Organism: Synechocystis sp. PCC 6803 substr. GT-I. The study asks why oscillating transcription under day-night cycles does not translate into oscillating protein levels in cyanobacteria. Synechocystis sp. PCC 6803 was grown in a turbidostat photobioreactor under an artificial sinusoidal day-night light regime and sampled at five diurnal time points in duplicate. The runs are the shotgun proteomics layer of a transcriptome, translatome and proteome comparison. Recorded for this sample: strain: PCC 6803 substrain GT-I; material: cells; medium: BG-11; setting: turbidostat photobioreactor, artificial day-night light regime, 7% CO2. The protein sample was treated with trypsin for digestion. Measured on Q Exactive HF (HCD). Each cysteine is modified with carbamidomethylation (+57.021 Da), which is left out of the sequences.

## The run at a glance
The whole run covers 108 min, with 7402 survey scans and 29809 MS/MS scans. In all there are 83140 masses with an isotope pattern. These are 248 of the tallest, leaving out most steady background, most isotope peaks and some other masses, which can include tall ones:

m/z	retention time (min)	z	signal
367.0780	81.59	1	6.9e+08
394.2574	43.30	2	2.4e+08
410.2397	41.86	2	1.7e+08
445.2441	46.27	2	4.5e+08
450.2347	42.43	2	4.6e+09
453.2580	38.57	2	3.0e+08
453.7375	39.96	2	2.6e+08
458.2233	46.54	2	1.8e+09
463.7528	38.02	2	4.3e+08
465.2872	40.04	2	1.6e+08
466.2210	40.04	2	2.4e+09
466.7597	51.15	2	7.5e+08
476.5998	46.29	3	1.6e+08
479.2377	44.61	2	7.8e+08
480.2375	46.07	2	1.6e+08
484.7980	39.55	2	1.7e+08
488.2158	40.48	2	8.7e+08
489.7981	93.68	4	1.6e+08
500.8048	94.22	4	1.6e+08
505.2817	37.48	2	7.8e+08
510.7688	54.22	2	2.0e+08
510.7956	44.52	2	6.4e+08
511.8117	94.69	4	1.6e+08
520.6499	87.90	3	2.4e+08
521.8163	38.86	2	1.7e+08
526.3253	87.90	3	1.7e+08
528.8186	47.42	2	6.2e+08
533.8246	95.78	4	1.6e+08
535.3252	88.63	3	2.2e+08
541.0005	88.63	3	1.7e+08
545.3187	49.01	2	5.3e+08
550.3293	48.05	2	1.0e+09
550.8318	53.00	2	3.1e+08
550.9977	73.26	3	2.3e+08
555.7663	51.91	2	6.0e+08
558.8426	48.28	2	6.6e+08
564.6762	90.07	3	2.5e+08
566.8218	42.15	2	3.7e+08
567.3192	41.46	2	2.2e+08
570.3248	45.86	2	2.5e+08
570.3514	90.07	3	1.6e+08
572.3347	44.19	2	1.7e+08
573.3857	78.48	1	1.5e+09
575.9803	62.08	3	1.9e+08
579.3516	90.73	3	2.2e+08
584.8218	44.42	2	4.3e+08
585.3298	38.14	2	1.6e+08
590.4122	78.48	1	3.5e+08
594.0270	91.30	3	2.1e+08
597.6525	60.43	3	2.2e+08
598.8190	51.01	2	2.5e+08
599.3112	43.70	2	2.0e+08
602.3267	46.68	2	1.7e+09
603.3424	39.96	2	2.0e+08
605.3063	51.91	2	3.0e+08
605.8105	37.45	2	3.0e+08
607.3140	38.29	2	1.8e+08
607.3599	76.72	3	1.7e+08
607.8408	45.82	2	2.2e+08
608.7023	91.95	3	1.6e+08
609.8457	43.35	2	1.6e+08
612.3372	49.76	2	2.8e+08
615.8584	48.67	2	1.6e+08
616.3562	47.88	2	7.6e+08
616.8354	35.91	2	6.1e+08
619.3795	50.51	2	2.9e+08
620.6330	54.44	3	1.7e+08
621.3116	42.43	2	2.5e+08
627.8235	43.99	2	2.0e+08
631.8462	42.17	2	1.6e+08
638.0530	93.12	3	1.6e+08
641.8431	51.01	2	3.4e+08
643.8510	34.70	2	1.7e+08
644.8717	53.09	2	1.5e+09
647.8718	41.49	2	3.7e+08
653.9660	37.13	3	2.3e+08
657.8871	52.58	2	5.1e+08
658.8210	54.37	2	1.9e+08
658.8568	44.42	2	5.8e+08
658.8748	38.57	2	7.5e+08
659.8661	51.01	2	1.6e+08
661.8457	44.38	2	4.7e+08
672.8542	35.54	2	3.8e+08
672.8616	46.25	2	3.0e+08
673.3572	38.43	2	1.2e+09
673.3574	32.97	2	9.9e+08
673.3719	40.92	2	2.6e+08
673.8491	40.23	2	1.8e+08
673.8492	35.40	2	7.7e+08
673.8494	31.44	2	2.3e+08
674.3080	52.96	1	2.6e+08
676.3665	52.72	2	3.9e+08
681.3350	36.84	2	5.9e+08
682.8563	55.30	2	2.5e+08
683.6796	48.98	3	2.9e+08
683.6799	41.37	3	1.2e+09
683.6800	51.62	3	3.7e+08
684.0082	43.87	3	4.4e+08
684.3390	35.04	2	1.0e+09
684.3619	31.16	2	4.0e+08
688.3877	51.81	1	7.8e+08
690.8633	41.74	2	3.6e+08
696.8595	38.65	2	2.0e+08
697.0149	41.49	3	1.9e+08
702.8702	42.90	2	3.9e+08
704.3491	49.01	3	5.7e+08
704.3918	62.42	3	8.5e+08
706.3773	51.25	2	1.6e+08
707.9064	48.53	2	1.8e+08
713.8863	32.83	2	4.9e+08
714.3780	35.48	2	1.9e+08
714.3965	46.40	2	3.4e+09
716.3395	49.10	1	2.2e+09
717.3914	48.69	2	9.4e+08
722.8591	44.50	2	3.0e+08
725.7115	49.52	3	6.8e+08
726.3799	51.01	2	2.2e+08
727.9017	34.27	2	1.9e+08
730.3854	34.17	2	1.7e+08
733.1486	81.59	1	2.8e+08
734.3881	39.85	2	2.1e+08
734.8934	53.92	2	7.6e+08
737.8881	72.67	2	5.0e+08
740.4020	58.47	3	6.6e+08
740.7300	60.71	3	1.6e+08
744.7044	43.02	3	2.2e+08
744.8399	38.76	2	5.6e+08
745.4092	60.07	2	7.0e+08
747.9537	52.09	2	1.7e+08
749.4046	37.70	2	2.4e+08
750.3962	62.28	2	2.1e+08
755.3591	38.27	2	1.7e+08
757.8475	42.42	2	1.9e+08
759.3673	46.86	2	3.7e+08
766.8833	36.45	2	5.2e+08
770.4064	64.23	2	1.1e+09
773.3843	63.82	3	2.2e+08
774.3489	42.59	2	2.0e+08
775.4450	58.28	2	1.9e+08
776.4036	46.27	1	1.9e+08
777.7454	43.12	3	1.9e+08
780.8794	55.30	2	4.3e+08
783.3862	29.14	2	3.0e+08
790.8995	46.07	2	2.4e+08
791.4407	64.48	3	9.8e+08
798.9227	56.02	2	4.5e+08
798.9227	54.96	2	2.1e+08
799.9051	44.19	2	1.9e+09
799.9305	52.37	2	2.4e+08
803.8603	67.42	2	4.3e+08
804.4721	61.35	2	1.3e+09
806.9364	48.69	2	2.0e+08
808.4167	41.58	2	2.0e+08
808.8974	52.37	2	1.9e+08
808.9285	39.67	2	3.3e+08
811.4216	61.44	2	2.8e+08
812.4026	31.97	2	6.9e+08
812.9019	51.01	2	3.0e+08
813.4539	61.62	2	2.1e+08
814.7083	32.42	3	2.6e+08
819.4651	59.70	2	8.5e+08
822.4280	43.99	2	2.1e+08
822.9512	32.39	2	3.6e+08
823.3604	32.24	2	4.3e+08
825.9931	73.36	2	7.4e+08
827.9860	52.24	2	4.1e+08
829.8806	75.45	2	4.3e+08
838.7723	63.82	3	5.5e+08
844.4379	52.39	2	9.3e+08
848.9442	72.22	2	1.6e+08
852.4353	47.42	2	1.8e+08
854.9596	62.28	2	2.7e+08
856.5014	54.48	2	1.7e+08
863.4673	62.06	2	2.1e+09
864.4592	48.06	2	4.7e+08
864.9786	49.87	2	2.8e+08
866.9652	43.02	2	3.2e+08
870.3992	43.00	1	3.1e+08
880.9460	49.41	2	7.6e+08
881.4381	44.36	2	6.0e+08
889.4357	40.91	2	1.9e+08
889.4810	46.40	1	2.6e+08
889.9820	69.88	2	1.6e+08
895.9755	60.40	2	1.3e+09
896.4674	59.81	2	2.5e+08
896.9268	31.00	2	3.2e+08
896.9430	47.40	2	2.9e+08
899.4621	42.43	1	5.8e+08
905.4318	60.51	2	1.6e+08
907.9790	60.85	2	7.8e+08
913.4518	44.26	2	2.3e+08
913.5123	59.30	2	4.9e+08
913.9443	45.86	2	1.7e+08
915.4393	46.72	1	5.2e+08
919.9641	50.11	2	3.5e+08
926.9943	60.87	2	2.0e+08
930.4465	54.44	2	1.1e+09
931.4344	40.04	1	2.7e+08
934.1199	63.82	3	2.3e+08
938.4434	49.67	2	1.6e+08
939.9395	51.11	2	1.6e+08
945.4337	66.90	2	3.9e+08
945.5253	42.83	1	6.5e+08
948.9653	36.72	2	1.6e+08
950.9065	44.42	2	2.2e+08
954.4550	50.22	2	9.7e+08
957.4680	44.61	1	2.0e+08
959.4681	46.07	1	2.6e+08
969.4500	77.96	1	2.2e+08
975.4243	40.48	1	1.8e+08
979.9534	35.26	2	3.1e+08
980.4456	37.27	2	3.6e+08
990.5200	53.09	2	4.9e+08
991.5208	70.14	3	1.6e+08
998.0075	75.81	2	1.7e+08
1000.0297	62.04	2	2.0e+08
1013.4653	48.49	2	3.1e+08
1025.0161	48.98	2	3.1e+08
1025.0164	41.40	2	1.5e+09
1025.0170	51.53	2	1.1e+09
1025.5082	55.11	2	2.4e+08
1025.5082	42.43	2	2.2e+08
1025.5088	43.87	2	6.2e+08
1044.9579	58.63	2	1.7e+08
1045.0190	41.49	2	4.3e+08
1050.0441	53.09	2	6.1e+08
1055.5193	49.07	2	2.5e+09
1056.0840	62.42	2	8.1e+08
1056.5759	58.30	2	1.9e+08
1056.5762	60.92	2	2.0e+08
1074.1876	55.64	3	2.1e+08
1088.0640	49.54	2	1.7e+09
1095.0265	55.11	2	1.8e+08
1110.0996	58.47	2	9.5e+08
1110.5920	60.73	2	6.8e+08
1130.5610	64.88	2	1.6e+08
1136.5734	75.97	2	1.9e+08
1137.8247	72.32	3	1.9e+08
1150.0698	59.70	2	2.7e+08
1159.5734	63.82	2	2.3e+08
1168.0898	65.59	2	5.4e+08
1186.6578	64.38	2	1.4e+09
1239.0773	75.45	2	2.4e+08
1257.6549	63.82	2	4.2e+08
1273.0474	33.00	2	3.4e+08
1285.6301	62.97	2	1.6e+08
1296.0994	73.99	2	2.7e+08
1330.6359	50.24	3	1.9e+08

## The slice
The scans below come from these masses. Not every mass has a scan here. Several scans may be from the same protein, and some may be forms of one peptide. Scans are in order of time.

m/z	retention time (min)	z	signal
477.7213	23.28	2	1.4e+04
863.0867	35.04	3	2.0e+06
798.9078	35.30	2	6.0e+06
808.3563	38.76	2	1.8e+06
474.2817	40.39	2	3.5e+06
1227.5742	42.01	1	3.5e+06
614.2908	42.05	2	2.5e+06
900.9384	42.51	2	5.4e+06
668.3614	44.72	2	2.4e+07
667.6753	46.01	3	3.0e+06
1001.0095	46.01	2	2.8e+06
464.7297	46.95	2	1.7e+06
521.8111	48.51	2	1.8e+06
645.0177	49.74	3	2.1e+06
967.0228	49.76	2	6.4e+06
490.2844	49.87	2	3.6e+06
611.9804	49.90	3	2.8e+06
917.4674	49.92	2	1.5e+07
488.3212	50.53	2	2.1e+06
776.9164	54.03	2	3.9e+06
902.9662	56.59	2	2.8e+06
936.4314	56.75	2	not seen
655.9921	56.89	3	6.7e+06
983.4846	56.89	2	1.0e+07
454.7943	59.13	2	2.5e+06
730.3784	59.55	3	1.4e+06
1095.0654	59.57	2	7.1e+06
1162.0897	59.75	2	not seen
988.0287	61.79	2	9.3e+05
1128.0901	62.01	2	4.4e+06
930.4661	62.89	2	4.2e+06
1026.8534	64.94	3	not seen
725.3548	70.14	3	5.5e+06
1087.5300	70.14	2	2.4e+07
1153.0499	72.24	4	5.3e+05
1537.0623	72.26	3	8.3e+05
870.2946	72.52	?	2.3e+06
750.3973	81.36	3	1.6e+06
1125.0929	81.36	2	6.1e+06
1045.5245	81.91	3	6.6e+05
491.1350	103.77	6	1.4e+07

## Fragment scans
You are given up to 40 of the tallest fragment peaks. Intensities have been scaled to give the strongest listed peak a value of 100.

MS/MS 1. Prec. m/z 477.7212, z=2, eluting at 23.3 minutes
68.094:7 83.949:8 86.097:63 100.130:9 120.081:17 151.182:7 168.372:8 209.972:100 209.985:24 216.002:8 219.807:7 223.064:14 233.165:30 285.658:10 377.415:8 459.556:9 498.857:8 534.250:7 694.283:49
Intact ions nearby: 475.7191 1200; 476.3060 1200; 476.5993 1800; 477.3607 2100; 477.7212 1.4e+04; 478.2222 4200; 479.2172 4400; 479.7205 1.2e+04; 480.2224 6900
Peptide call: IFCTEER, high, 90%
Source protein: Peptide chain release factor 1 (prfA, P74707)
Peak annotations:
- 534.25: y4
- 694.28: y5
- 233.17: a2
- 86.10: Imm-L/I
- 120.08: Imm-F

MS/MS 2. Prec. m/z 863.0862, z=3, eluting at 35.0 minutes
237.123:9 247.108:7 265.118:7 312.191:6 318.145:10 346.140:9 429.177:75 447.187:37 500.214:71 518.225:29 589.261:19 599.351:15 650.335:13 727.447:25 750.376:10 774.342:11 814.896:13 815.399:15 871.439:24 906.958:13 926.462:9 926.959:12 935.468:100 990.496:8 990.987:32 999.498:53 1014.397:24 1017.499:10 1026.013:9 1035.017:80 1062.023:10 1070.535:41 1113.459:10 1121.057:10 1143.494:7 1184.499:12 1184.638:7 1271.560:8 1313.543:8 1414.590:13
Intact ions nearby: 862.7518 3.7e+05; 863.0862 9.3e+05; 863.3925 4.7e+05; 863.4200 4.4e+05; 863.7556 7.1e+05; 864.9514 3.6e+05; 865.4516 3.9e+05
Peptide call: no confident match

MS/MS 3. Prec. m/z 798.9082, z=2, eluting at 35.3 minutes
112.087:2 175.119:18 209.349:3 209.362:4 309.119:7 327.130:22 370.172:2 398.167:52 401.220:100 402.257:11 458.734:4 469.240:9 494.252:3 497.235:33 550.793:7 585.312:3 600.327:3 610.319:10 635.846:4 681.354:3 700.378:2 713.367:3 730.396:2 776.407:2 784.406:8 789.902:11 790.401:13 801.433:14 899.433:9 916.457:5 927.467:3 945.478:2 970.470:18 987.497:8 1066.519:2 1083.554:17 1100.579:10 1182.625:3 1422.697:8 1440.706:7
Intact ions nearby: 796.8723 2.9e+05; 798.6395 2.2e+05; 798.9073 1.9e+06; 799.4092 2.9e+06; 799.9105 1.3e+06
Peptide call: (-17.03)-QSQAVIADAQAEARR, very high, 99%
Source protein: ATP synthase subunit b' (atpF2, P27183)
Peak annotations:
- 175.12: y1
- 402.26: y3
- 730.40: y6
- 801.43: y7
- 401.22: y7++
- 916.46: y8
- 458.73: y8++
- 987.50: y9
- 494.25: y9++
- 1100.58: y10
- 550.79: y10++
- 600.33: y11++
- 635.85: y12++
- 327.13: b3
- 398.17: b4
- 497.24: b5
- 610.32: b6
- 681.35: b7
- 1066.52: b11
- 1422.70: b14
- 585.31: y5-NH3
- 713.37: y6-NH3
- 784.41: y7-NH3
- 899.43: y8-NH3
- 970.47: y9-NH3
- 1083.55: y10-NH3
- 1182.63: y11-NH3
- 309.12: b3-H2O
- 370.17: a4
- 469.24: a5
- 789.90: precursor-H2O++
- 790.40: precursor-NH3++
- 112.09: Imm-R-NH3

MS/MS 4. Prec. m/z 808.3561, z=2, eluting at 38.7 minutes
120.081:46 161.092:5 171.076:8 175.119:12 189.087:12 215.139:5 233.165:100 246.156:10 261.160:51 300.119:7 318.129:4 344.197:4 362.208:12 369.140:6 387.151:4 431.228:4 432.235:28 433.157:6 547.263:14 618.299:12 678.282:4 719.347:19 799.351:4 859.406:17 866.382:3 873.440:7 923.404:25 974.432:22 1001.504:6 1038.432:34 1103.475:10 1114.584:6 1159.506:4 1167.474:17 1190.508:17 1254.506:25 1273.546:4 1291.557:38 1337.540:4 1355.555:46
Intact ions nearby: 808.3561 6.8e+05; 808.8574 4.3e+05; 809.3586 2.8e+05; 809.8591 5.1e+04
Peptide call: FITSEDGM(+15.99)TADWAR, very high, 99%
Source protein: GMP synthase [glutamine-hydrolyzing] (guaA, P49057)
Peak annotations:
- 175.12: y1
- 246.16: y2
- 432.24: y3
- 547.26: y4
- 618.30: y5
- 719.35: y6
- 866.38: y7
- 923.40: y8
- 1038.43: y9
- 1167.47: y10
- 1254.51: y11
- 1355.56: y12
- 678.28: y12++
- 261.16: b2
- 362.21: b3
- 859.41: y8-CH4SO
- 974.43: y9-CH4SO
- 1103.48: y10-CH4SO
- 1190.51: y11-CH4SO
- 1291.56: y12-CH4SO
- 1337.54: y12-H2O
- 344.20: b3-H2O
- 431.23: b4-H2O
- 233.17: a2
- 799.35: precursor-H2O++
- 161.09: int. TS-CO
- 171.08: int. TS-H2O
- 189.09: int. TS
- 215.14: int. IT
- 300.12: int. TSE-H2O
- 318.13: int. TSE
- 433.16: int. TSED
- 120.08: Imm-F

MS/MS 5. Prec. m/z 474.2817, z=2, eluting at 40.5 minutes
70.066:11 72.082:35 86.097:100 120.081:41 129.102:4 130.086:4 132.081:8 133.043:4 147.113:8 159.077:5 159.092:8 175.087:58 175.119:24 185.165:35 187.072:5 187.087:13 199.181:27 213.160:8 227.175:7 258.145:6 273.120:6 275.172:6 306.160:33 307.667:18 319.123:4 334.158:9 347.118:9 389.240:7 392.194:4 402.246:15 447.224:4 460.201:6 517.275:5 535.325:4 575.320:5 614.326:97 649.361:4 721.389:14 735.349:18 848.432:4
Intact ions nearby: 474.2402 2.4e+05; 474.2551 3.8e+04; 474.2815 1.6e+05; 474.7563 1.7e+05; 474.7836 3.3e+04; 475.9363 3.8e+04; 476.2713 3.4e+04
Peptide call: LLGEFIQK, very high, 98%
Source protein: Rubisco operon transcriptional regulator (rbcR, P73862)
Peak annotations:
- 147.11: y1
- 275.17: y2
- 535.33: y4
- 721.39: y6
- 227.18: b2
- 129.10: y1-H2O
- 130.09: y1-NH3
- 258.15: y2-NH3
- 199.18: a2
- 447.22: int. LGEF
- 86.10: Imm-L/I
- 120.08: Imm-F
Probable co-eluting peptide: VICWLEK (2+, m/z 474.25): b2 213.16, y3 389.24, y4 575.32, y5 735.35, y6 848.43

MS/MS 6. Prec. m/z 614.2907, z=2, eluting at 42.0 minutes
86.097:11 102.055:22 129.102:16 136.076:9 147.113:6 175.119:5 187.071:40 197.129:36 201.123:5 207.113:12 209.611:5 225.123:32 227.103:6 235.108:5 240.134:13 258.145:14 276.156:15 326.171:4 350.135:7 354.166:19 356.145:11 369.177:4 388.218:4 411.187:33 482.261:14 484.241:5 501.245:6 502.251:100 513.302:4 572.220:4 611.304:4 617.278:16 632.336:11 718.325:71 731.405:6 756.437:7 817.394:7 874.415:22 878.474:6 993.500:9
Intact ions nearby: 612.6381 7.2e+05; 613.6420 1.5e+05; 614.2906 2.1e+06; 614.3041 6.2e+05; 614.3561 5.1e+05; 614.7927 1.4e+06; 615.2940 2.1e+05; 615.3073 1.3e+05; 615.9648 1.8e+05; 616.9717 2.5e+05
Peptide call: (-17.03)-QLEGVTDPEEK, very high, 99%
Source protein: GMP synthase [glutamine-hydrolyzing] (guaA, P49057)
Peak annotations:
- 147.11: y1
- 276.16: y2
- 502.25: y4
- 617.28: y5
- 718.33: y6
- 817.39: y7
- 874.42: y8
- 225.12: b2
- 354.17: b3
- 411.19: b4
- 611.30: b6
- 129.10: y1-H2O
- 258.15: y2-H2O
- 484.24: y4-H2O
- 207.11: b2-H2O
- 197.13: a2
- 326.17: a3
- 187.07: int. EG
- 201.12: int. VT
- 227.10: int. PE
- 356.15: int. PEE
- 86.10: Imm-L/I
- 102.06: Imm-E
Probable co-eluting peptide: AYDFVSQELR (2+, m/z 614.30): y1 175.12, b2 235.11, b3 350.14, y5 632.34, y6 731.41, y7 878.47, y8 993.50

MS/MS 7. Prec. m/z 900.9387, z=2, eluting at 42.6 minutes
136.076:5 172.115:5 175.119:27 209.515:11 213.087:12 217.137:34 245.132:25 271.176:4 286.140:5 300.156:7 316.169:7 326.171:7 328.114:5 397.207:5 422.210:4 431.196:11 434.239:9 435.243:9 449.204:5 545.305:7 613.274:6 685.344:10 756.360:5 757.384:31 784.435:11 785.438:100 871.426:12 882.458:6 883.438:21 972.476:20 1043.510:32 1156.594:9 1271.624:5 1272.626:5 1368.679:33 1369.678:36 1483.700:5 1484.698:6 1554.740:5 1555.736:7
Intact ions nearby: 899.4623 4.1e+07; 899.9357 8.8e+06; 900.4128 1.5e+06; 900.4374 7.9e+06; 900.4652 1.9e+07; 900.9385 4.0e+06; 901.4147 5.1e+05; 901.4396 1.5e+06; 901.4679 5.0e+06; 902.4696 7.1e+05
Peptide call: MLADPDIATNPDELQR at M+2, very high, 99%
Source protein: Peptide chain release factor 1 (prfA, P74707)
Peak annotations:
- 175.12: y1
- 545.31: y4
- 757.38: y6
- 871.43: y7
- 972.48: y8
- 1043.51: y9
- 1156.59: y10
- 1271.62: y11
- 1368.68: y12
- 1483.70: y13
- 1554.74: y14
- 245.13: b2
- 316.17: b3
- 431.20: b4
- 756.36: b7
- 217.14: a2
- 213.09: int. DP
- 300.16: int. LAD
- 326.17: int. PDI
- 328.11: int. DPD
- 397.21: int. LADP
- 1272.63: y11 M+1
- 1369.68: y12 M+1
- 1484.70: y13 M+1
- 1555.74: y14 M+1

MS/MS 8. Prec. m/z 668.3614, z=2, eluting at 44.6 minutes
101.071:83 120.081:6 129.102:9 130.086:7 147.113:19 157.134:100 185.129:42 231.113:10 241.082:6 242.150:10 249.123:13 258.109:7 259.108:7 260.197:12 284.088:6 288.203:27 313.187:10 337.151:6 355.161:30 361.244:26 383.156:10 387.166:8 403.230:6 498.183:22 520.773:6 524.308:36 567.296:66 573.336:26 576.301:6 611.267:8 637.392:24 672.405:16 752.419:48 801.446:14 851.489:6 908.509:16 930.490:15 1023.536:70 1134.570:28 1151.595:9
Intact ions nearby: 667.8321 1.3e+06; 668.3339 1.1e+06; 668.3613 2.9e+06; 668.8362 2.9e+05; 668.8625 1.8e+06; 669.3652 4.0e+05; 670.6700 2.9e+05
Peptide call: ALQN(+0.98)GVDIYTLK, very high, 99%
Source protein: Hydrogenase component (ssl3044, P74283)
Peak annotations:
- 147.11: y1
- 260.20: y2
- 361.24: y3
- 524.31: y4
- 637.39: y5
- 752.42: y6
- 851.49: y7
- 908.51: y8
- 1023.54: y9
- 1151.60: y10
- 576.30: y10++
- 185.13: b2
- 313.19: b3
- 129.10: y1-H2O
- 130.09: y1-NH3
- 1134.57: y10-NH3
- 567.30: y10-H2O++
- 157.13: a2
- 242.15: int. LQ
- 101.07: Imm-Q

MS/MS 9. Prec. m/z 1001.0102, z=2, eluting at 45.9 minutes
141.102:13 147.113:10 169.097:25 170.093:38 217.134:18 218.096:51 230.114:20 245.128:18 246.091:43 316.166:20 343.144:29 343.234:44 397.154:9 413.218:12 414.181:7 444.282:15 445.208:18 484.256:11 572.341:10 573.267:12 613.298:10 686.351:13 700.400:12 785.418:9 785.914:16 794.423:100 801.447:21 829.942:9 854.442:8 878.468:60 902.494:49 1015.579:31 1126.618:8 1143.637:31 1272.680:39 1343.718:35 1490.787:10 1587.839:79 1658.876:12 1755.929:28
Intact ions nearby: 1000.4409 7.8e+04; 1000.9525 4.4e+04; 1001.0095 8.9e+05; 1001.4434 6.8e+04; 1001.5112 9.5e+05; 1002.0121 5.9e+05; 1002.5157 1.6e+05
Peptide call: NMPAPFAEQLTTQQTPVK, very high, 99%
Source protein: Rubisco operon transcriptional regulator (rbcR, P73862)
Peak annotations:
- 147.11: y1
- 343.23: y3
- 444.28: y4
- 572.34: y5
- 700.40: y6
- 801.45: y7
- 902.49: y8
- 1015.58: y9
- 1143.64: y10
- 1272.68: y11
- 1343.72: y12
- 1490.79: y13
- 1587.84: y14
- 794.42: y14++
- 1658.88: y15
- 829.94: y15++
- 1755.93: y16
- 878.47: y16++
- 246.09: b2
- 343.14: b3
- 414.18: b4
- 1126.62: y10-NH3
- 785.42: y14-H2O++
- 785.91: y14-NH3++
- 397.15: b4-NH3
- 218.10: a2
- 141.10: int. PA-CO
- 169.10: int. PA
- 217.13: int. PF-CO
- 230.11: int. TQ
- 245.13: int. PF
- 316.17: int. APF
- 413.22: int. PAPF
- 445.21: int. PFAE
- 484.26: int. PAPFA
- 573.27: int. PFAEQ
- 613.30: int. PAPFAE
- 686.35: int. PFAEQL

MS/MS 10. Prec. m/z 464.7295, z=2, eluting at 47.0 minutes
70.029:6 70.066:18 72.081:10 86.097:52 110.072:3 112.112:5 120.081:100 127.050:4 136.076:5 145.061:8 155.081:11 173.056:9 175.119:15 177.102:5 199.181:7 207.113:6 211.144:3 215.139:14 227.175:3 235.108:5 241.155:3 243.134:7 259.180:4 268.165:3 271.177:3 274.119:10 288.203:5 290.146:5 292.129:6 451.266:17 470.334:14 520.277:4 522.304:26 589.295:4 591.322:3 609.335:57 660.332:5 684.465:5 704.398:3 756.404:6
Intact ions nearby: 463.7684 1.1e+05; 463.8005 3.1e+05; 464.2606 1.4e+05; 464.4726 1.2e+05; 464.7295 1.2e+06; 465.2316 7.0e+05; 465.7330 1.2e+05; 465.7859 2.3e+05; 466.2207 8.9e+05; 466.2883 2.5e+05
Peptide call: N(+0.98)GFSAYLR, very high, 98%
Source protein: Slr1263 protein (slr1263, P73803)
Peak annotations:
- 175.12: y1
- 288.20: y2
- 451.27: y3
- 522.30: y4
- 609.34: y5
- 756.40: y6
- 173.06: b2
- 271.18: y2-NH3
- 591.32: y5-H2O
- 145.06: a2
- 292.13: a3
- 207.11: int. FS-CO
- 235.11: int. FS
- 86.10: Imm-L/I
- 120.08: Imm-F
- 136.08: Imm-Y

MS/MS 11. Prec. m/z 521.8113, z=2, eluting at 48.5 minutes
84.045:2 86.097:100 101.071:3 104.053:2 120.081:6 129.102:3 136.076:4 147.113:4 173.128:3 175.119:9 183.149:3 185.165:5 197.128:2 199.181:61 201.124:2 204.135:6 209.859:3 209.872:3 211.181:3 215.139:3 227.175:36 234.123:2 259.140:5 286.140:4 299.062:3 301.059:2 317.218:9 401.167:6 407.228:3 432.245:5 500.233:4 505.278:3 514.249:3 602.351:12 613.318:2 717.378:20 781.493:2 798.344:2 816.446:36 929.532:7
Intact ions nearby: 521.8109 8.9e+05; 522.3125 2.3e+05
Peptide call: ILVDGLDIGK, very high, 99%
Source protein: HlyB family (hlyB, P74176)
Peak annotations:
- 147.11: y1
- 204.14: y2
- 317.22: y3
- 432.25: y4
- 602.35: y6
- 717.38: y7
- 816.45: y8
- 929.53: y9
- 227.18: b2
- 129.10: y1-H2O
- 199.18: a2
- 286.14: int. DGL
- 401.17: int. DGLD
- 86.10: Imm-L/I

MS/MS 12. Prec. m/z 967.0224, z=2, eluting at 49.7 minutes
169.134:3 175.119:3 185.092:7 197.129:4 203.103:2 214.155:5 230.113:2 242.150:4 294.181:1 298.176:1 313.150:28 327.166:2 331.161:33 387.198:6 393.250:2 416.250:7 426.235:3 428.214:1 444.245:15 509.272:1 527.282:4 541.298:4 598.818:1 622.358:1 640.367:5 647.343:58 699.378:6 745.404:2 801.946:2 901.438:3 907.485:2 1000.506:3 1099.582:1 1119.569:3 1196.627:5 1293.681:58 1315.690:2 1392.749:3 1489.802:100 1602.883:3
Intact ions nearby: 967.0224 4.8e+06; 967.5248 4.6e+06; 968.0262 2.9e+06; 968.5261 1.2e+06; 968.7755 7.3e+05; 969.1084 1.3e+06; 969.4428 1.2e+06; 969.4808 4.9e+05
Peptide call: TTQIPVPPVVSDQALPDR, very high, 99%
Source protein: GMP synthase [glutamine-hydrolyzing] (guaA, P49057)
Peak annotations:
- 175.12: y1
- 387.20: y3
- 699.38: y6
- 901.44: y8
- 1000.51: y9
- 1099.58: y10
- 1196.63: y11
- 598.82: y11++
- 1293.68: y12
- 647.34: y12++
- 1392.75: y13
- 1489.80: y14
- 745.40: y14++
- 1602.88: y15
- 801.95: y15++
- 203.10: b2
- 331.16: b3
- 444.25: b4
- 541.30: b5
- 640.37: b6
- 185.09: b2-H2O
- 313.15: b3-H2O
- 426.24: b4-H2O
- 622.36: b6-H2O
- 416.25: a4
- 169.13: int. PV-CO
- 197.13: int. PV
- 214.16: int. QI-CO
- 230.11: int. TQ
- 242.15: int. QI
- 294.18: int. PVP
- 393.25: int. VPPV
- 428.21: int. DQAL

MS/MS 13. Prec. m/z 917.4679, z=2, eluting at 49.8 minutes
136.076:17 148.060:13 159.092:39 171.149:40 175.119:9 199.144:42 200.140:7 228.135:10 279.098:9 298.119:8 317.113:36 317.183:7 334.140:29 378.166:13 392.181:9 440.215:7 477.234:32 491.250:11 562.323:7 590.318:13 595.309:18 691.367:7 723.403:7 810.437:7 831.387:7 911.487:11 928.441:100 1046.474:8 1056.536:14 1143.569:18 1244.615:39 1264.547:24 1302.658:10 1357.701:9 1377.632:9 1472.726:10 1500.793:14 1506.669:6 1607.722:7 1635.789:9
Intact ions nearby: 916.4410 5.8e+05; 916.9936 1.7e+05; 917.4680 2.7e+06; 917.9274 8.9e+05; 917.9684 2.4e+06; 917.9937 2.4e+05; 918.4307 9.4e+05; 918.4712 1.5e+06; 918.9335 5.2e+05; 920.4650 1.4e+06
Peptide call: VVYDITSKPPGTIEWE, very high, 99%
Source protein: GMP synthase [glutamine-hydrolyzing] (guaA, P49057)
Peak annotations:
- 148.06: y1
- 334.14: y2
- 831.39: y7
- 928.44: y8
- 1056.54: y9
- 1143.57: y10
- 1244.62: y11
- 1357.70: y12
- 1472.73: y13
- 1635.79: y14
- 199.14: b2
- 477.23: b4
- 590.32: b5
- 691.37: b6
- 1500.79: b14
- 171.15: a2
- 562.32: a5
- 279.10: int. YD
- 317.18: int. TSK
- 378.17: int. VYD
- 392.18: int. YDI
- 491.25: int. VYDI
- 595.31: int. PPGTIE
- 136.08: Imm-Y
- 159.09: Imm-W

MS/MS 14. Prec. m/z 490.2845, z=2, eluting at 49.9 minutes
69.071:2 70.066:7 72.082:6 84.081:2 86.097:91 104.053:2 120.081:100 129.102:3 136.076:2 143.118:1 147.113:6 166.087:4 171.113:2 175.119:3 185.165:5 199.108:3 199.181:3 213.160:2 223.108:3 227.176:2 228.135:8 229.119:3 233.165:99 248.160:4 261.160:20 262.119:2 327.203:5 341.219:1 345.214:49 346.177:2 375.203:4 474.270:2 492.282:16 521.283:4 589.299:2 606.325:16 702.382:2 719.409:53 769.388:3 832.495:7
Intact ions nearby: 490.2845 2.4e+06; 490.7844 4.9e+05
Peptide call: FIINFPTK, very high, 99%
Source protein: Sll8001 protein (sll8001, Q6ZE91)
Peak annotations:
- 147.11: y1
- 248.16: y2
- 345.21: y3
- 492.28: y4
- 606.33: y5
- 719.41: y6
- 832.50: y7
- 261.16: b2
- 129.10: y1-H2O
- 327.20: y3-H2O
- 474.27: y4-H2O
- 589.30: y5-NH3
- 702.38: y6-NH3
- 233.17: a2
- 171.11: int. PT-CO
- 199.11: int. PT
- 199.18: int. II-CO
- 227.18: int. II
- 228.14: int. IN
- 262.12: int. NF
- 341.22: int. IIN
- 346.18: int. FPT
- 375.20: int. INF
- 70.07: Imm-P
- 84.08: Imm-K-NH3
- 86.10: Imm-L/I
- 120.08: Imm-F

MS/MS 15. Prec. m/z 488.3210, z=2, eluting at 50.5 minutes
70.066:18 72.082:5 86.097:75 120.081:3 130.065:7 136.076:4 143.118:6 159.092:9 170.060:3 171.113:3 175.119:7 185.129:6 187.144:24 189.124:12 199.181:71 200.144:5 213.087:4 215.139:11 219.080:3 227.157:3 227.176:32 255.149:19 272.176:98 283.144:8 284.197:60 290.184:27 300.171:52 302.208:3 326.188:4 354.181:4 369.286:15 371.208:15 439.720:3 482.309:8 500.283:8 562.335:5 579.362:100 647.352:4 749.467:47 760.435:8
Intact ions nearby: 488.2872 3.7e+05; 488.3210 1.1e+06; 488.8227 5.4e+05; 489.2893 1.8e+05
Peptide call: LIGLPPLPR, very high, 99%
Source protein: HlyB family (hlyB, P74176)
Peak annotations:
- 175.12: y1
- 482.31: y4
- 579.36: y5
- 290.18: y5++
- 749.47: y7
- 227.18: b2
- 284.20: b3
- 562.34: y5-NH3
- 199.18: a2
- 143.12: int. IG-CO
- 171.11: int. IG
- 70.07: Imm-P
- 86.10: Imm-L/I

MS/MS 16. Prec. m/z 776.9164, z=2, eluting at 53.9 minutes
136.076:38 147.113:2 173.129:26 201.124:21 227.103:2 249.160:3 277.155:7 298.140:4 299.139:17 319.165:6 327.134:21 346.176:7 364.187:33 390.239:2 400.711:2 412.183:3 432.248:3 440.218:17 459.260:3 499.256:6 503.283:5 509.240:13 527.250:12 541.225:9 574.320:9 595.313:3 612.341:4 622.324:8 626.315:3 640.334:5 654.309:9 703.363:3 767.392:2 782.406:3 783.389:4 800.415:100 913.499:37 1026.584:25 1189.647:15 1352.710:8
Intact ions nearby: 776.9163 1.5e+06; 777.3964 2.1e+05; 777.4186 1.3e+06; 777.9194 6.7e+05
Peptide call: SIYYLLPEANELK, very high, 99%
Source protein: Slr1385 protein (slr1385, P73168)
Peak annotations:
- 147.11: y1
- 503.28: y4
- 574.32: y5
- 703.36: y6
- 800.42: y7
- 400.71: y7++
- 913.50: y8
- 1026.58: y9
- 1189.65: y10
- 1352.71: y11
- 201.12: b2
- 364.19: b3
- 527.25: b4
- 640.33: b5
- 782.41: y7-H2O
- 783.39: y7-NH3
- 346.18: b3-H2O
- 509.24: b4-H2O
- 622.32: b5-H2O
- 173.13: a2
- 499.26: a4
- 612.34: a5
- 227.10: int. PE
- 249.16: int. IY-CO
- 277.16: int. IY
- 298.14: int. PEA
- 299.14: int. YY-CO
- 327.13: int. YY
- 390.24: int. YLL
- 412.18: int. PEAN
- 440.22: int. IYY
- 541.23: int. PEANE
- 654.31: int. PEANEL
- 136.08: Imm-Y

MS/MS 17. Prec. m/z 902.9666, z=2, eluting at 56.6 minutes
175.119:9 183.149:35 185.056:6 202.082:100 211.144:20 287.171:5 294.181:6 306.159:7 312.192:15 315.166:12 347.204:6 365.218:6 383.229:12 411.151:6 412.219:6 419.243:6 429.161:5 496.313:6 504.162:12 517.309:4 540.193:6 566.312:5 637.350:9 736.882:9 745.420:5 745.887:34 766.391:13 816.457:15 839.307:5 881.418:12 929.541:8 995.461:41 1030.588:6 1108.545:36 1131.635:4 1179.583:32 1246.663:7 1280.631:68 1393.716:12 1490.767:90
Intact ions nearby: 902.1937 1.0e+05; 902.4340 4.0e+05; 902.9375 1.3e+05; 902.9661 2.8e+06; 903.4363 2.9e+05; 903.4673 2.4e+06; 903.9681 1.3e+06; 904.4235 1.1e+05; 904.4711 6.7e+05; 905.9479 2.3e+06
Peptide call: SNIPITALNDEAFIMR, very high, 99%
Source protein: Rubisco operon transcriptional regulator (rbcR, P73862)
Peak annotations:
- 175.12: y1
- 306.16: y2
- 419.24: y3
- 566.31: y4
- 637.35: y5
- 766.39: y6
- 881.42: y7
- 995.46: y8
- 1108.55: y9
- 1179.58: y10
- 1280.63: y11
- 1393.72: y12
- 1490.77: y13
- 745.89: y13++
- 202.08: b2
- 315.17: b3
- 412.22: b4
- 736.88: y13-H2O++
- 185.06: b2-NH3
- 287.17: a3
- 183.15: int. IP-CO
- 211.14: int. IP
- 294.18: int. PIT-H2O
- 312.19: int. PIT
- 383.23: int. PITA
- 496.31: int. PITAL

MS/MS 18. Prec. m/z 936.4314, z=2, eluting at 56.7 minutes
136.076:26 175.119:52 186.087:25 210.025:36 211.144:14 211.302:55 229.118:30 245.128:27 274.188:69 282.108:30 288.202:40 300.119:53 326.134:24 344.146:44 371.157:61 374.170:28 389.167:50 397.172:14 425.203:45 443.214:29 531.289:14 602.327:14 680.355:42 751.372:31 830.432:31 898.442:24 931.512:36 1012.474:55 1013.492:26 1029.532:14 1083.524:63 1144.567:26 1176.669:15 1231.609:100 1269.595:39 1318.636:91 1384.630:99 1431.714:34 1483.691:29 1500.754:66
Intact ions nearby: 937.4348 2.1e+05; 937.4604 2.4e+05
Peptide call: DTTAVDWANFYQADVR, very high, 99%
Source protein: Slr1257 protein (slr1257, P73797)
Peak annotations:
- 175.12: y1
- 274.19: y2
- 751.37: y6
- 898.44: y7
- 1083.52: y9
- 1269.60: y10
- 1384.63: y11
- 1483.69: y12
- 389.17: b4
- 300.12: b3-H2O
- 371.16: b4-H2O
- 186.09: int. AN
- 136.08: Imm-Y

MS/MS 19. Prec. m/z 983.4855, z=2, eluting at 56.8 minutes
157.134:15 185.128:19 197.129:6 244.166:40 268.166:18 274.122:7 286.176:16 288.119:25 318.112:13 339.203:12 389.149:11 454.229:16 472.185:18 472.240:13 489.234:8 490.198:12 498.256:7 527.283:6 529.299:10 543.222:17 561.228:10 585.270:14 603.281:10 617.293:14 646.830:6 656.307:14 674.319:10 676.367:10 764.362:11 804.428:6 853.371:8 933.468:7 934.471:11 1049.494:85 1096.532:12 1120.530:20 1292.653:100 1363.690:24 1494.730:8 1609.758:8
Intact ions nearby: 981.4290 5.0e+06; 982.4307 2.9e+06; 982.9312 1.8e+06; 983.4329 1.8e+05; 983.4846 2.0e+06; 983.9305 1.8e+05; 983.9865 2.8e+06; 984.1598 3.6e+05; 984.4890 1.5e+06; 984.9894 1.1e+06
Peptide call: ALTADMAPVYEQFGLDPK, very high, 99%
Source protein: Photosystem II assembly factor Ycf39 (ycf39, P74429)
Peak annotations:
- 244.17: y2
- 529.30: y5
- 676.37: y6
- 804.43: y7
- 933.47: y8
- 1096.53: y9
- 1292.65: y11
- 646.83: y11++
- 1363.69: y12
- 1494.73: y13
- 1609.76: y14
- 185.13: b2
- 286.18: b3
- 472.24: b5
- 603.28: b6
- 674.32: b7
- 268.17: b3-H2O
- 339.20: b4-H2O
- 454.23: b5-H2O
- 585.27: b6-H2O
- 656.31: b7-H2O
- 157.13: a2
- 197.13: int. PV
- 288.12: int. TAD
- 318.11: int. ADM
- 389.15: int. ADMA
- 489.23: int. PVYE
- 617.29: int. PVYEQ
- 764.36: int. PVYEQF

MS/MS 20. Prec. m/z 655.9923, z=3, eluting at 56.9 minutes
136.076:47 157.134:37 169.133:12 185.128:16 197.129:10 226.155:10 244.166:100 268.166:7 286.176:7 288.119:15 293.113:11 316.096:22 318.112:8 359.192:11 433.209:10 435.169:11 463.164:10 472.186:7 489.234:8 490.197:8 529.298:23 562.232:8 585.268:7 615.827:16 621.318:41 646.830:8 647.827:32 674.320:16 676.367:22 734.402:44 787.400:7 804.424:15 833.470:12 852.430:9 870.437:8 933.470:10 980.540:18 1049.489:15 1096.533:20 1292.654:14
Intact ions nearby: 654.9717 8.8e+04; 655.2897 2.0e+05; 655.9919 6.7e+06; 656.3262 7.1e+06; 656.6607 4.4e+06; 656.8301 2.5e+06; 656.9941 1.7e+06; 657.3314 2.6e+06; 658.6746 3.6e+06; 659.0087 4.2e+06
Same neutral mass as scan 19, at another charge and at about the same time. Recurring here: scan 19's y2, y5, y6, y7, y8, y9, y11 and y11++.
Peptide call: ALTADMAPVYEQFGLDPK, very high, 99%
Source protein: Photosystem II assembly factor Ycf39 (ycf39, P74429)
Peak annotations:
- 244.17: y2
- 359.19: y3
- 529.30: y5
- 676.37: y6
- 804.42: y7
- 933.47: y8
- 1096.53: y9
- 1292.65: y11
- 646.83: y11++
- 185.13: b2
- 286.18: b3
- 674.32: b7
- 870.44: b9
- 226.16: y2-H2O
- 787.40: y7-NH3
- 268.17: b3-H2O
- 585.27: b6-H2O
- 852.43: b9-H2O
- 157.13: a2
- 169.13: int. PV-CO
- 197.13: int. PV
- 288.12: int. TAD
- 293.11: int. YE
- 318.11: int. ADM
- 433.21: int. FGLD
- 489.23: int. PVYE
- 136.08: Imm-Y
Probable co-eluting peptide: QGM(+15.99)FVLPFMAR (2+, m/z 656.83): y5 621.32, y6 734.40, y7 833.47, y8 980.54

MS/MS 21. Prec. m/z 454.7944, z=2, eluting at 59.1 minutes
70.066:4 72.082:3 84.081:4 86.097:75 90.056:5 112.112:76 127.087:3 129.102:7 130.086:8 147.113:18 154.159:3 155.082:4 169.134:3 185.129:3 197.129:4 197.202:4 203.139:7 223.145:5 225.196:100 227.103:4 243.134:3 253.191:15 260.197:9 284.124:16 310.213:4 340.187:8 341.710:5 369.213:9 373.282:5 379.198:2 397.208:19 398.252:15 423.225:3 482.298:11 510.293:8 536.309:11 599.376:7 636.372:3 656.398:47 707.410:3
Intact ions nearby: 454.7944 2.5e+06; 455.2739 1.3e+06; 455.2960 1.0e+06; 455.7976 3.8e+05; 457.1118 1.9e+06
Peptide call: (+26.02)-LLGPELIK, moderate, 80%; else another sequence or form, very low, 20%
Source protein: ATP synthase subunit b' (atpF2, P27183), if the peptide is right
Peak annotations:
- 147.11: y1
- 260.20: y2
- 373.28: y3
- 599.38: y5
- 656.40: y6
- 253.19: b2
- 310.21: b3
- 536.31: b5
- 129.10: y1-H2O
- 130.09: y1-NH3
- 112.11: a1
- 225.20: a2
- 127.09: int. GP-CO
- 155.08: int. GP
- 227.10: int. PE
- 243.13: int. EL
- 284.12: int. GPE
- 340.19: int. PEL
- 397.21: int. LGPE
- 70.07: Imm-P
- 84.08: Imm-K-NH3
- 86.10: Imm-L/I

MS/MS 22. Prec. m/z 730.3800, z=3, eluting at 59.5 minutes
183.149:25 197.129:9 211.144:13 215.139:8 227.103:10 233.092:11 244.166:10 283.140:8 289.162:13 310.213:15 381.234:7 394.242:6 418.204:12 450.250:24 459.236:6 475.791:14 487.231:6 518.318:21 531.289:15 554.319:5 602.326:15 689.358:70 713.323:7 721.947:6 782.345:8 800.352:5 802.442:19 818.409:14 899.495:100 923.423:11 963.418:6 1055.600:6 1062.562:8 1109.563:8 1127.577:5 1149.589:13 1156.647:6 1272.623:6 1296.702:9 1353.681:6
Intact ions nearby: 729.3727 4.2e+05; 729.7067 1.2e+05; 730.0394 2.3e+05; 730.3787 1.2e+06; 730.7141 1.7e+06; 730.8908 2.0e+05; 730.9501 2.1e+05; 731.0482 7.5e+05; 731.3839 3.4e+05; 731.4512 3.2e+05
Peptide call: LTIPEPGQGFSYPISALEGGR, very high, 99%
Source protein: Slr1263 protein (slr1263, P73803)
Peak annotations:
- 289.16: y3
- 418.20: y4
- 531.29: y5
- 602.33: y6
- 689.36: y7
- 802.44: y8
- 899.50: y9
- 450.25: y9++
- 1062.56: y10
- 1149.59: y11
- 1353.68: y13
- 818.41: y16++
- 215.14: b2
- 554.32: b5
- 1127.58: b11
- 197.13: b2-H2O
- 310.21: b3-H2O
- 1109.56: b11-H2O
- 1272.62: b12-H2O
- 183.15: int. IP-CO
- 211.14: int. IP
- 227.10: int. PE
- 283.14: int. PGQ
- 487.23: int. PGQGF

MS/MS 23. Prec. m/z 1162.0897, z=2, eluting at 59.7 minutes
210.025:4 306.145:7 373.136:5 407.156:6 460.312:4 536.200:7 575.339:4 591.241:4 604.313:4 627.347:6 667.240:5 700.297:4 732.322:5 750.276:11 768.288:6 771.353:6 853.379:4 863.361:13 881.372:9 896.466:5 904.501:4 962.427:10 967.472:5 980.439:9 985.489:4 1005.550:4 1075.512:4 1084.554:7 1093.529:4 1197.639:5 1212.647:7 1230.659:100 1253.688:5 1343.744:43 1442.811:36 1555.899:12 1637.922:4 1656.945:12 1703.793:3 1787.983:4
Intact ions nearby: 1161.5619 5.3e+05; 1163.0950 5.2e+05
Peptide call: YGGEEMTIVLPQTSLEDTLVK, very high, 99%
Source protein: Sll1687 protein (sll1687, P73713)
Peak annotations:
- 460.31: y4
- 575.34: y5
- 904.50: y8
- 1005.55: y9
- 1230.66: y11
- 1343.74: y12
- 1442.81: y13
- 1555.90: y14
- 1656.95: y15
- 1787.98: y16
- 407.16: b4
- 536.20: b5
- 667.24: b6
- 768.29: b7
- 881.37: b8
- 980.44: b9
- 1093.53: b10
- 1212.65: y11-H2O
- 750.28: b7-H2O
- 863.36: b8-H2O
- 962.43: b9-H2O
- 1075.51: b10-H2O
- 853.38: a8
- 373.14: int. GGEE

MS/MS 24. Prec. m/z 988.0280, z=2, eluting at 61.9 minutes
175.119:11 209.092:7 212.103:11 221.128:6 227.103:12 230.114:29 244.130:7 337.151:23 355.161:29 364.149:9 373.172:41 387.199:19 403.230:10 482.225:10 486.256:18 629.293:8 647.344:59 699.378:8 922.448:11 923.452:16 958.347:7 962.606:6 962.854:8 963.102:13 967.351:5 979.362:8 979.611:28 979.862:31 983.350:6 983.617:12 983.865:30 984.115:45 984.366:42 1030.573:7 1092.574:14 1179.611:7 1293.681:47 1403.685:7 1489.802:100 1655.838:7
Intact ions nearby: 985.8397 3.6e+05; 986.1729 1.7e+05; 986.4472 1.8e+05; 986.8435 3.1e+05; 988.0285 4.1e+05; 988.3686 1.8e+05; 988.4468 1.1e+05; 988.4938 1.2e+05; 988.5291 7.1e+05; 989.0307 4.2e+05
Against scan 12, this peptide measures about 42.01 Da heavier. The peaks in common include that scan's y1, y3, y6, y12, y12++ and y14. Moved by the same mass: that scan's b3 to 373.17, b4 to 486.26.
Peptide call: (+42.01)-TTQIPVPPVVSDQALPDR, high, 90%
Source protein: GMP synthase [glutamine-hydrolyzing] (guaA, P49057)
Peak annotations:
- 175.12: y1
- 387.20: y3
- 699.38: y6
- 1293.68: y12
- 647.34: y12++
- 1489.80: y14
- 373.17: b3
- 486.26: b4
- 1179.61: y11-NH3
- 227.10: b2-H2O
- 355.16: b3-H2O
- 212.10: int. TQ-H2O
- 230.11: int. TQ

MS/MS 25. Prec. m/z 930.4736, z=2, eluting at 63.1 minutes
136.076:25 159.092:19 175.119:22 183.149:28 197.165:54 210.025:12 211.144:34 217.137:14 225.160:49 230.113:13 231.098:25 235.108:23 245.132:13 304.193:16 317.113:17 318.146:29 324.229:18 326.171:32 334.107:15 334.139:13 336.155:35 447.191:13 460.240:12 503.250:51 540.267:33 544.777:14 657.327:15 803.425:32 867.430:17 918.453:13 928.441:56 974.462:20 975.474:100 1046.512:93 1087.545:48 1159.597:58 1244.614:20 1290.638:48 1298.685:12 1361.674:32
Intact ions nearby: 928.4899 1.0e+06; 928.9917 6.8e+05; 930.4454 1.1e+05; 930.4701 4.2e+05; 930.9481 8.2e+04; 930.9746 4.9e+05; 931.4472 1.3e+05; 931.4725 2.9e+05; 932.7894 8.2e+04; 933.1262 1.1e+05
Peptide call: (+26.02)-VVYDITSKPPGTIEWE, low, 40%; else another sequence or form, low, 60%
Source protein: GMP synthase [glutamine-hydrolyzing] (guaA, P49057), if the peptide is right
Peak annotations:
- 334.14: y2
- 928.44: y8
- 1244.61: y11
- 225.16: b2
- 503.25: b4
- 197.17: a2
- 136.08: Imm-Y
- 159.09: Imm-W

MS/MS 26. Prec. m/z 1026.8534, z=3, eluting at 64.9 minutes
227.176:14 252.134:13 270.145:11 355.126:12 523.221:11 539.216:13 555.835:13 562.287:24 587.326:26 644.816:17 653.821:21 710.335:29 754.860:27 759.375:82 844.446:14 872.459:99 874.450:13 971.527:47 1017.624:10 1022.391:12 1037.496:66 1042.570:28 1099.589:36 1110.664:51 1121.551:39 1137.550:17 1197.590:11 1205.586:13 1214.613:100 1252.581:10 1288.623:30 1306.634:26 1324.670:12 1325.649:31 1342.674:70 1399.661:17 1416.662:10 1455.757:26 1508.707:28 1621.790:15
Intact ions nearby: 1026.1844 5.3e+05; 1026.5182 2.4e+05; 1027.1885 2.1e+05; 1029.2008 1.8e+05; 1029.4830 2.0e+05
Peptide call: LLGYDPGTGYPATMALLQN(+0.98)GAVIGDNNAIR at M+2, high, 90%
Source protein: HlyB family (hlyB, P74176)
Peak annotations:
- 587.33: y5
- 759.38: y7
- 872.46: y8
- 971.53: y9
- 1042.57: y10
- 1099.59: y11
- 1214.61: y12
- 1342.67: y13
- 1455.76: y14
- 227.18: b2
- 562.29: b5
- 1037.50: b10
- 1205.59: b12
- 1306.63: b13
- 1508.71: b15
- 1621.79: b16
- 1197.59: y12-NH3
- 1324.67: y13-H2O
- 1325.65: y13-NH3
- 1288.62: b13-H2O
- 252.13: int. PAT-H2O
- 270.15: int. PAT

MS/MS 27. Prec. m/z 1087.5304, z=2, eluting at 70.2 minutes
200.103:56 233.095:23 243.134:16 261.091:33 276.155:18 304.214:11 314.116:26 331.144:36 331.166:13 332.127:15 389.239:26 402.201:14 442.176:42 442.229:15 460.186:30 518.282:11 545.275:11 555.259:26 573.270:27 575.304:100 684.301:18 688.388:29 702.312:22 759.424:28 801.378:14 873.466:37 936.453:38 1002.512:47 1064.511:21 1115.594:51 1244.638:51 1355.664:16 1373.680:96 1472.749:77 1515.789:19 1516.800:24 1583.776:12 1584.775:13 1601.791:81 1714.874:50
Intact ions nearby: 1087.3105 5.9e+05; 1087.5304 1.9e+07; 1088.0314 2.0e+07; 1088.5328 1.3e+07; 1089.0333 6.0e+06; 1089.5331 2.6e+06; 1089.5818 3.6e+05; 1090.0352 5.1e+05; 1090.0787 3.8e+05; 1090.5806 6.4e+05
Peptide call: EMAQLEVEELENAIGELEK, very high, 99%
Source protein: Peptide chain release factor 1 (prfA, P74707)
Peak annotations:
- 276.16: y2
- 389.24: y3
- 518.28: y4
- 575.30: y5
- 688.39: y6
- 759.42: y7
- 873.47: y8
- 1002.51: y9
- 1115.59: y10
- 1244.64: y11
- 1373.68: y12
- 1472.75: y13
- 1601.79: y14
- 1714.87: y15
- 261.09: b2
- 332.13: b3
- 460.19: b4
- 573.27: b5
- 702.31: b6
- 801.38: b7
- 1355.66: y12-H2O
- 1583.78: y14-H2O
- 1584.78: y14-NH3
- 314.12: b3-H2O
- 442.18: b4-H2O
- 555.26: b5-H2O
- 684.30: b6-H2O
- 233.10: a2
- 545.28: a5
- 200.10: int. AQ
- 243.13: int. LE
- 331.14: int. MAQ
- 442.23: int. AQLE

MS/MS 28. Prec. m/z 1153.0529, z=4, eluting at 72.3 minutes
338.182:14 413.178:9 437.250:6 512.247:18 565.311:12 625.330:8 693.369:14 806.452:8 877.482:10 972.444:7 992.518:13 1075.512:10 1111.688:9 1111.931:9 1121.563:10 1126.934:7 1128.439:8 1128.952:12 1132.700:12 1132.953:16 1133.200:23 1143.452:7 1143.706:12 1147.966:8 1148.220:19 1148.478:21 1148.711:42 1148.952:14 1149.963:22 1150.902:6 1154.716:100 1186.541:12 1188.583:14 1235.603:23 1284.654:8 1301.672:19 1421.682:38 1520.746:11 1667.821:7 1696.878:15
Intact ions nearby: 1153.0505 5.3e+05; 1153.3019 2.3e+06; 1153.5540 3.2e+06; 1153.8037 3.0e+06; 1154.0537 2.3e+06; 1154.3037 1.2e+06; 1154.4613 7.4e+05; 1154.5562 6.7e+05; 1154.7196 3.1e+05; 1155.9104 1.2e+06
Peptide call: IFSAEVQGNELIPSNNVLTMDVDPDNEFVWNEDALQQVYR, high, 90%
Source protein: NAD(P)H-quinone oxidoreductase subunit M (ndhM, P74338)
Peak annotations:
- 338.18: y2
- 437.25: y3
- 565.31: y4
- 693.37: y5
- 806.45: y6
- 877.48: y7
- 992.52: y8
- 1121.56: y9
- 1235.60: y10
- 1421.68: y11
- 1520.75: y12
- 1667.82: y13
- 1075.51: b10
- 1188.58: b11
- 1301.67: b12
- 1284.65: b12-NH3
- 413.18: int. PSNN
- 512.25: int. PSNNV
- 625.33: int. PSNNVL

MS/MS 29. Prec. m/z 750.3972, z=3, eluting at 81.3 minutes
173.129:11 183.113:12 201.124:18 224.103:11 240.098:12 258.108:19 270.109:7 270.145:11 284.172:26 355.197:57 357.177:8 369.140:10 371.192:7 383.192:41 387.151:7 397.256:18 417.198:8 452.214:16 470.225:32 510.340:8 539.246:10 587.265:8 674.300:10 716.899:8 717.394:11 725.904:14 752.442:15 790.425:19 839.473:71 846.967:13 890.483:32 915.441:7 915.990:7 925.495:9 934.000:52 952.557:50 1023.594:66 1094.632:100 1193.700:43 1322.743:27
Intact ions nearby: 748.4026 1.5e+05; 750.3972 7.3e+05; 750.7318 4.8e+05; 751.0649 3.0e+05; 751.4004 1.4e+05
Peptide call: (-17.03)-QSALSSLEQEVAALSNQILHK, very high, 99%
Source protein: ATP synthase subunit b' (atpF2, P27183)
Peak annotations:
- 284.17: y2
- 397.26: y3
- 510.34: y4
- 752.44: y6
- 839.47: y7
- 952.56: y8
- 1023.59: y9
- 1094.63: y10
- 1193.70: y11
- 1322.74: y12
- 725.90: y13++
- 790.43: y14++
- 846.97: y15++
- 890.48: y16++
- 934.00: y17++
- 270.11: b3
- 383.19: b4
- 470.23: b5
- 716.90: y13-H2O++
- 717.39: y13-NH3++
- 925.50: y17-NH3++
- 452.21: b5-H2O
- 539.25: b6-H2O
- 355.20: a4
- 173.13: int. LS-CO
- 183.11: int. LS-H2O
- 201.12: int. LS
- 240.10: int. EQ-H2O
- 258.11: int. EQ
- 357.18: int. QEV
- 369.14: int. EQE-H2O
- 371.19: int. LEQ
- 387.15: int. EQE
- 417.20: int. SSLE

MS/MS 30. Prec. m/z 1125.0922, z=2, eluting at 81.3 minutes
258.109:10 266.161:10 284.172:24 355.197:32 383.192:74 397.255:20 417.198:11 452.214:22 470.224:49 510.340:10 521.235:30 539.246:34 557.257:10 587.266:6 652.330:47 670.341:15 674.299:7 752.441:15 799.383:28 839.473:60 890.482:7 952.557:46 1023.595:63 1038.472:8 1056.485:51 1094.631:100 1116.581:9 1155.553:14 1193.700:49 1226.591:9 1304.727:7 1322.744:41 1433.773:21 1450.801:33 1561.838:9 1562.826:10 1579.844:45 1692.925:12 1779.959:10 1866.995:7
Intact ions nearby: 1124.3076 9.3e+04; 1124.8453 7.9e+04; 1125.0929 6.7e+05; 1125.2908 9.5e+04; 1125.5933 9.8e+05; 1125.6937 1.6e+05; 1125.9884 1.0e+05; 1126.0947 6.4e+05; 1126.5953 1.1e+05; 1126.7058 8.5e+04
Same neutral mass as scan 29, in a different charge state and at about the same time. Shared peaks include that scan's y6, y7, y8, y9, y10, y11, y12 and y16++.
Peptide call: (-17.03)-QSALSSLEQEVAALSNQILHK, very high, 99%
Source protein: ATP synthase subunit b' (atpF2, P27183)
Peak annotations:
- 284.17: y2
- 397.26: y3
- 510.34: y4
- 752.44: y6
- 839.47: y7
- 952.56: y8
- 1023.60: y9
- 1094.63: y10
- 1193.70: y11
- 1322.74: y12
- 1450.80: y13
- 1579.84: y14
- 1692.93: y15
- 1779.96: y16
- 890.48: y16++
- 1867.00: y17
- 383.19: b4
- 470.22: b5
- 557.26: b6
- 670.34: b7
- 799.38: b8
- 1056.49: b10
- 1155.55: b11
- 1226.59: b12
- 266.16: y2-H2O
- 1304.73: y12-H2O
- 1433.77: y13-NH3
- 1561.84: y14-H2O
- 1562.83: y14-NH3
- 452.21: b5-H2O
- 539.25: b6-H2O
- 652.33: b7-H2O
- 1038.47: b10-H2O
- 355.20: a4
- 1116.58: precursor-NH3++
- 258.11: int. EQ
- 417.20: int. SSLE

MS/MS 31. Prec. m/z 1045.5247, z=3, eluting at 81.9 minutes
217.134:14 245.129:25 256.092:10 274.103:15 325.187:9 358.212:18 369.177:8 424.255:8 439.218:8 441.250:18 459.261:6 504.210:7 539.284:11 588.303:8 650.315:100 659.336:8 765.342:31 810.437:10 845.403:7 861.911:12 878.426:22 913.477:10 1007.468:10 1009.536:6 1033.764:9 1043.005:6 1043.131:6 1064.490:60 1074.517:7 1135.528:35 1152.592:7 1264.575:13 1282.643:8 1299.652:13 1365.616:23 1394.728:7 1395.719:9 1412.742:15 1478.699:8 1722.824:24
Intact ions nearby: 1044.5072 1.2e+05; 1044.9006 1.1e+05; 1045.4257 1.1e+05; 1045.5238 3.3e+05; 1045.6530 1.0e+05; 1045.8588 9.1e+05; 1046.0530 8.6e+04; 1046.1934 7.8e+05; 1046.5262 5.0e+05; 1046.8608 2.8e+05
Peptide call: ADSLPNLVDLNFLPFLTEAGEIDPNYEK, very high, 99%
Source protein: Slr1035 protein (slr1035, P73146)
Peak annotations:
- 439.22: y3
- 650.32: y5
- 765.34: y6
- 878.43: y7
- 1007.47: y8
- 1064.49: y9
- 1135.53: y10
- 1264.58: y11
- 1365.62: y12
- 1478.70: y13
- 1722.82: y15
- 861.91: y15++
- 274.10: b3
- 810.44: b8
- 1152.59: b11
- 1299.65: b12
- 1412.74: b13
- 256.09: b3-H2O
- 369.18: b4-H2O
- 1282.64: b12-NH3
- 1394.73: b13-H2O
- 1395.72: b13-NH3
- 217.13: int. PF-CO
- 245.13: int. PF
- 325.19: int. LPN
- 358.21: int. FLP
- 424.26: int. PNLV
- 459.26: int. PFLT
- 504.21: int. PNYE
- 539.28: int. PNLVD
- 588.30: int. PFLTE
- 659.34: int. PFLTEA

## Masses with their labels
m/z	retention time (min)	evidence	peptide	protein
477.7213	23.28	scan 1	IFCTEER	prfA
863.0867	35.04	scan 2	unassigned	-
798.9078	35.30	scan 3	(-17.03)-QSQAVIADAQAEARR	atpF2
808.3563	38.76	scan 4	FITSEDGM(+15.99)TADWAR	guaA
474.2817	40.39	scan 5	LLGEFIQK	rbcR
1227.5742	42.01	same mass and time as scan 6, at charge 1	(-17.03)-QLEGVTDPEEK	guaA
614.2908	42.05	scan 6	(-17.03)-QLEGVTDPEEK	guaA
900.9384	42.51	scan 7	MLADPDIATNPDELQR at M+2	prfA
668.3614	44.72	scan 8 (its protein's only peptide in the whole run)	ALQN(+0.98)GVDIYTLK	Hydrogenase component (P74283) (rests on one peptide)
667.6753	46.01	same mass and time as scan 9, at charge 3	NMPAPFAEQLTTQQTPVK	rbcR
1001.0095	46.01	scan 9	NMPAPFAEQLTTQQTPVK	rbcR
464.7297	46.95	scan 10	N(+0.98)GFSAYLR	Slr1263 protein (P73803)
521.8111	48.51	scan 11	ILVDGLDIGK	hlyB
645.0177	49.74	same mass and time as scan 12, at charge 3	TTQIPVPPVVSDQALPDR	guaA
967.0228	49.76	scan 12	TTQIPVPPVVSDQALPDR	guaA
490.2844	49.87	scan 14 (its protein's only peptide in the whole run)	FIINFPTK	Sll8001 protein (Q6ZE91) (rests on one peptide)
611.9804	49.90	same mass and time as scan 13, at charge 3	VVYDITSKPPGTIEWE	guaA
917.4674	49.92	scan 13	VVYDITSKPPGTIEWE	guaA
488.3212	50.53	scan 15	LIGLPPLPR	hlyB
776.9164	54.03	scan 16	SIYYLLPEANELK	Slr1385 protein (P73168)
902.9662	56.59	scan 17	SNIPITALNDEAFIMR	rbcR
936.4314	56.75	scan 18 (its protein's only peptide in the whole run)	DTTAVDWANFYQADVR	Slr1257 protein (P73797) (rests on one peptide)
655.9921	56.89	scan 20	ALTADMAPVYEQFGLDPK	ycf39
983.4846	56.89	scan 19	ALTADMAPVYEQFGLDPK	ycf39
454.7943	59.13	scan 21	(+26.02)-LLGPELIK (uncertain)	atpF2, if the peptide is right
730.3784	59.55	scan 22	LTIPEPGQGFSYPISALEGGR	Slr1263 protein (P73803)
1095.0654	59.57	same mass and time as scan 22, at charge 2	LTIPEPGQGFSYPISALEGGR	Slr1263 protein (P73803)
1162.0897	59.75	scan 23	YGGEEMTIVLPQTSLEDTLVK	Sll1687 protein (P73713)
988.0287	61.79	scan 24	(+42.01)-TTQIPVPPVVSDQALPDR	guaA
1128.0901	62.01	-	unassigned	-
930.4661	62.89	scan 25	(+26.02)-VVYDITSKPPGTIEWE (only a guess)	guaA, if the peptide is right
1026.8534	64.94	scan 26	LLGYDPGTGYPATMALLQN(+0.98)GAVIGDNNAIR at M+2	hlyB
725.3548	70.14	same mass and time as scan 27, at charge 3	EMAQLEVEELENAIGELEK	prfA
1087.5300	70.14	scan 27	EMAQLEVEELENAIGELEK	prfA
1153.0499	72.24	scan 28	IFSAEVQGNELIPSNNVLTMDVDPDNEFVWNEDALQQVYR	ndhM
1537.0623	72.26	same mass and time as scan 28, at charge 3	IFSAEVQGNELIPSNNVLTMDVDPDNEFVWNEDALQQVYR	ndhM
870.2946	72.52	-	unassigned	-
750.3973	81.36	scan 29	(-17.03)-QSALSSLEQEVAALSNQILHK	atpF2
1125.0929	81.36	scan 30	(-17.03)-QSALSSLEQEVAALSNQILHK	atpF2
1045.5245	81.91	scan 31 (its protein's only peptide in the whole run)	ADSLPNLVDLNFLPFLTEAGEIDPNYEK	Slr1035 protein (P73146) (rests on one peptide)
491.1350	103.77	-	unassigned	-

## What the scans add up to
- Scans 1, 7 and 27: 3 peptides of Peptide chain release factor 1 (prfA, P74707). These scans cover residues 23-38, 81-99 and 259-265 of its 365 residues.
- Scans 3, 29 and 30: 2 peptides of ATP synthase subunit b' (atpF2, P27183). These scans cover residues 72-86 and 115-135 of its 143 residues. Scan 21 may belong here too.
- Scans 4, 6, 12, 13 and 24: 4 peptides of GMP synthase [glutamine-hydrolyzing] (guaA, P49057). These scans cover residues 2-19, 308-318, 491-504 and 527-542 of its 542 residues. Scan 25 may belong here too.
- Scans 5, 9 and 17: 3 peptides of Rubisco operon transcriptional regulator (rbcR, P73862). These scans cover residues 110-117, 180-195 and 296-313 of its 316 residues.
- Scans 10 and 22: 2 peptides of Slr1263 protein (slr1263, P73803). These scans cover residues 219-226 and 307-327 of its 470 residues.
- Scans 11, 15 and 26: 3 peptides of HlyB family (hlyB, P74176). These scans cover residues 64-93, 224-232 and 826-835 of its 1011 residues.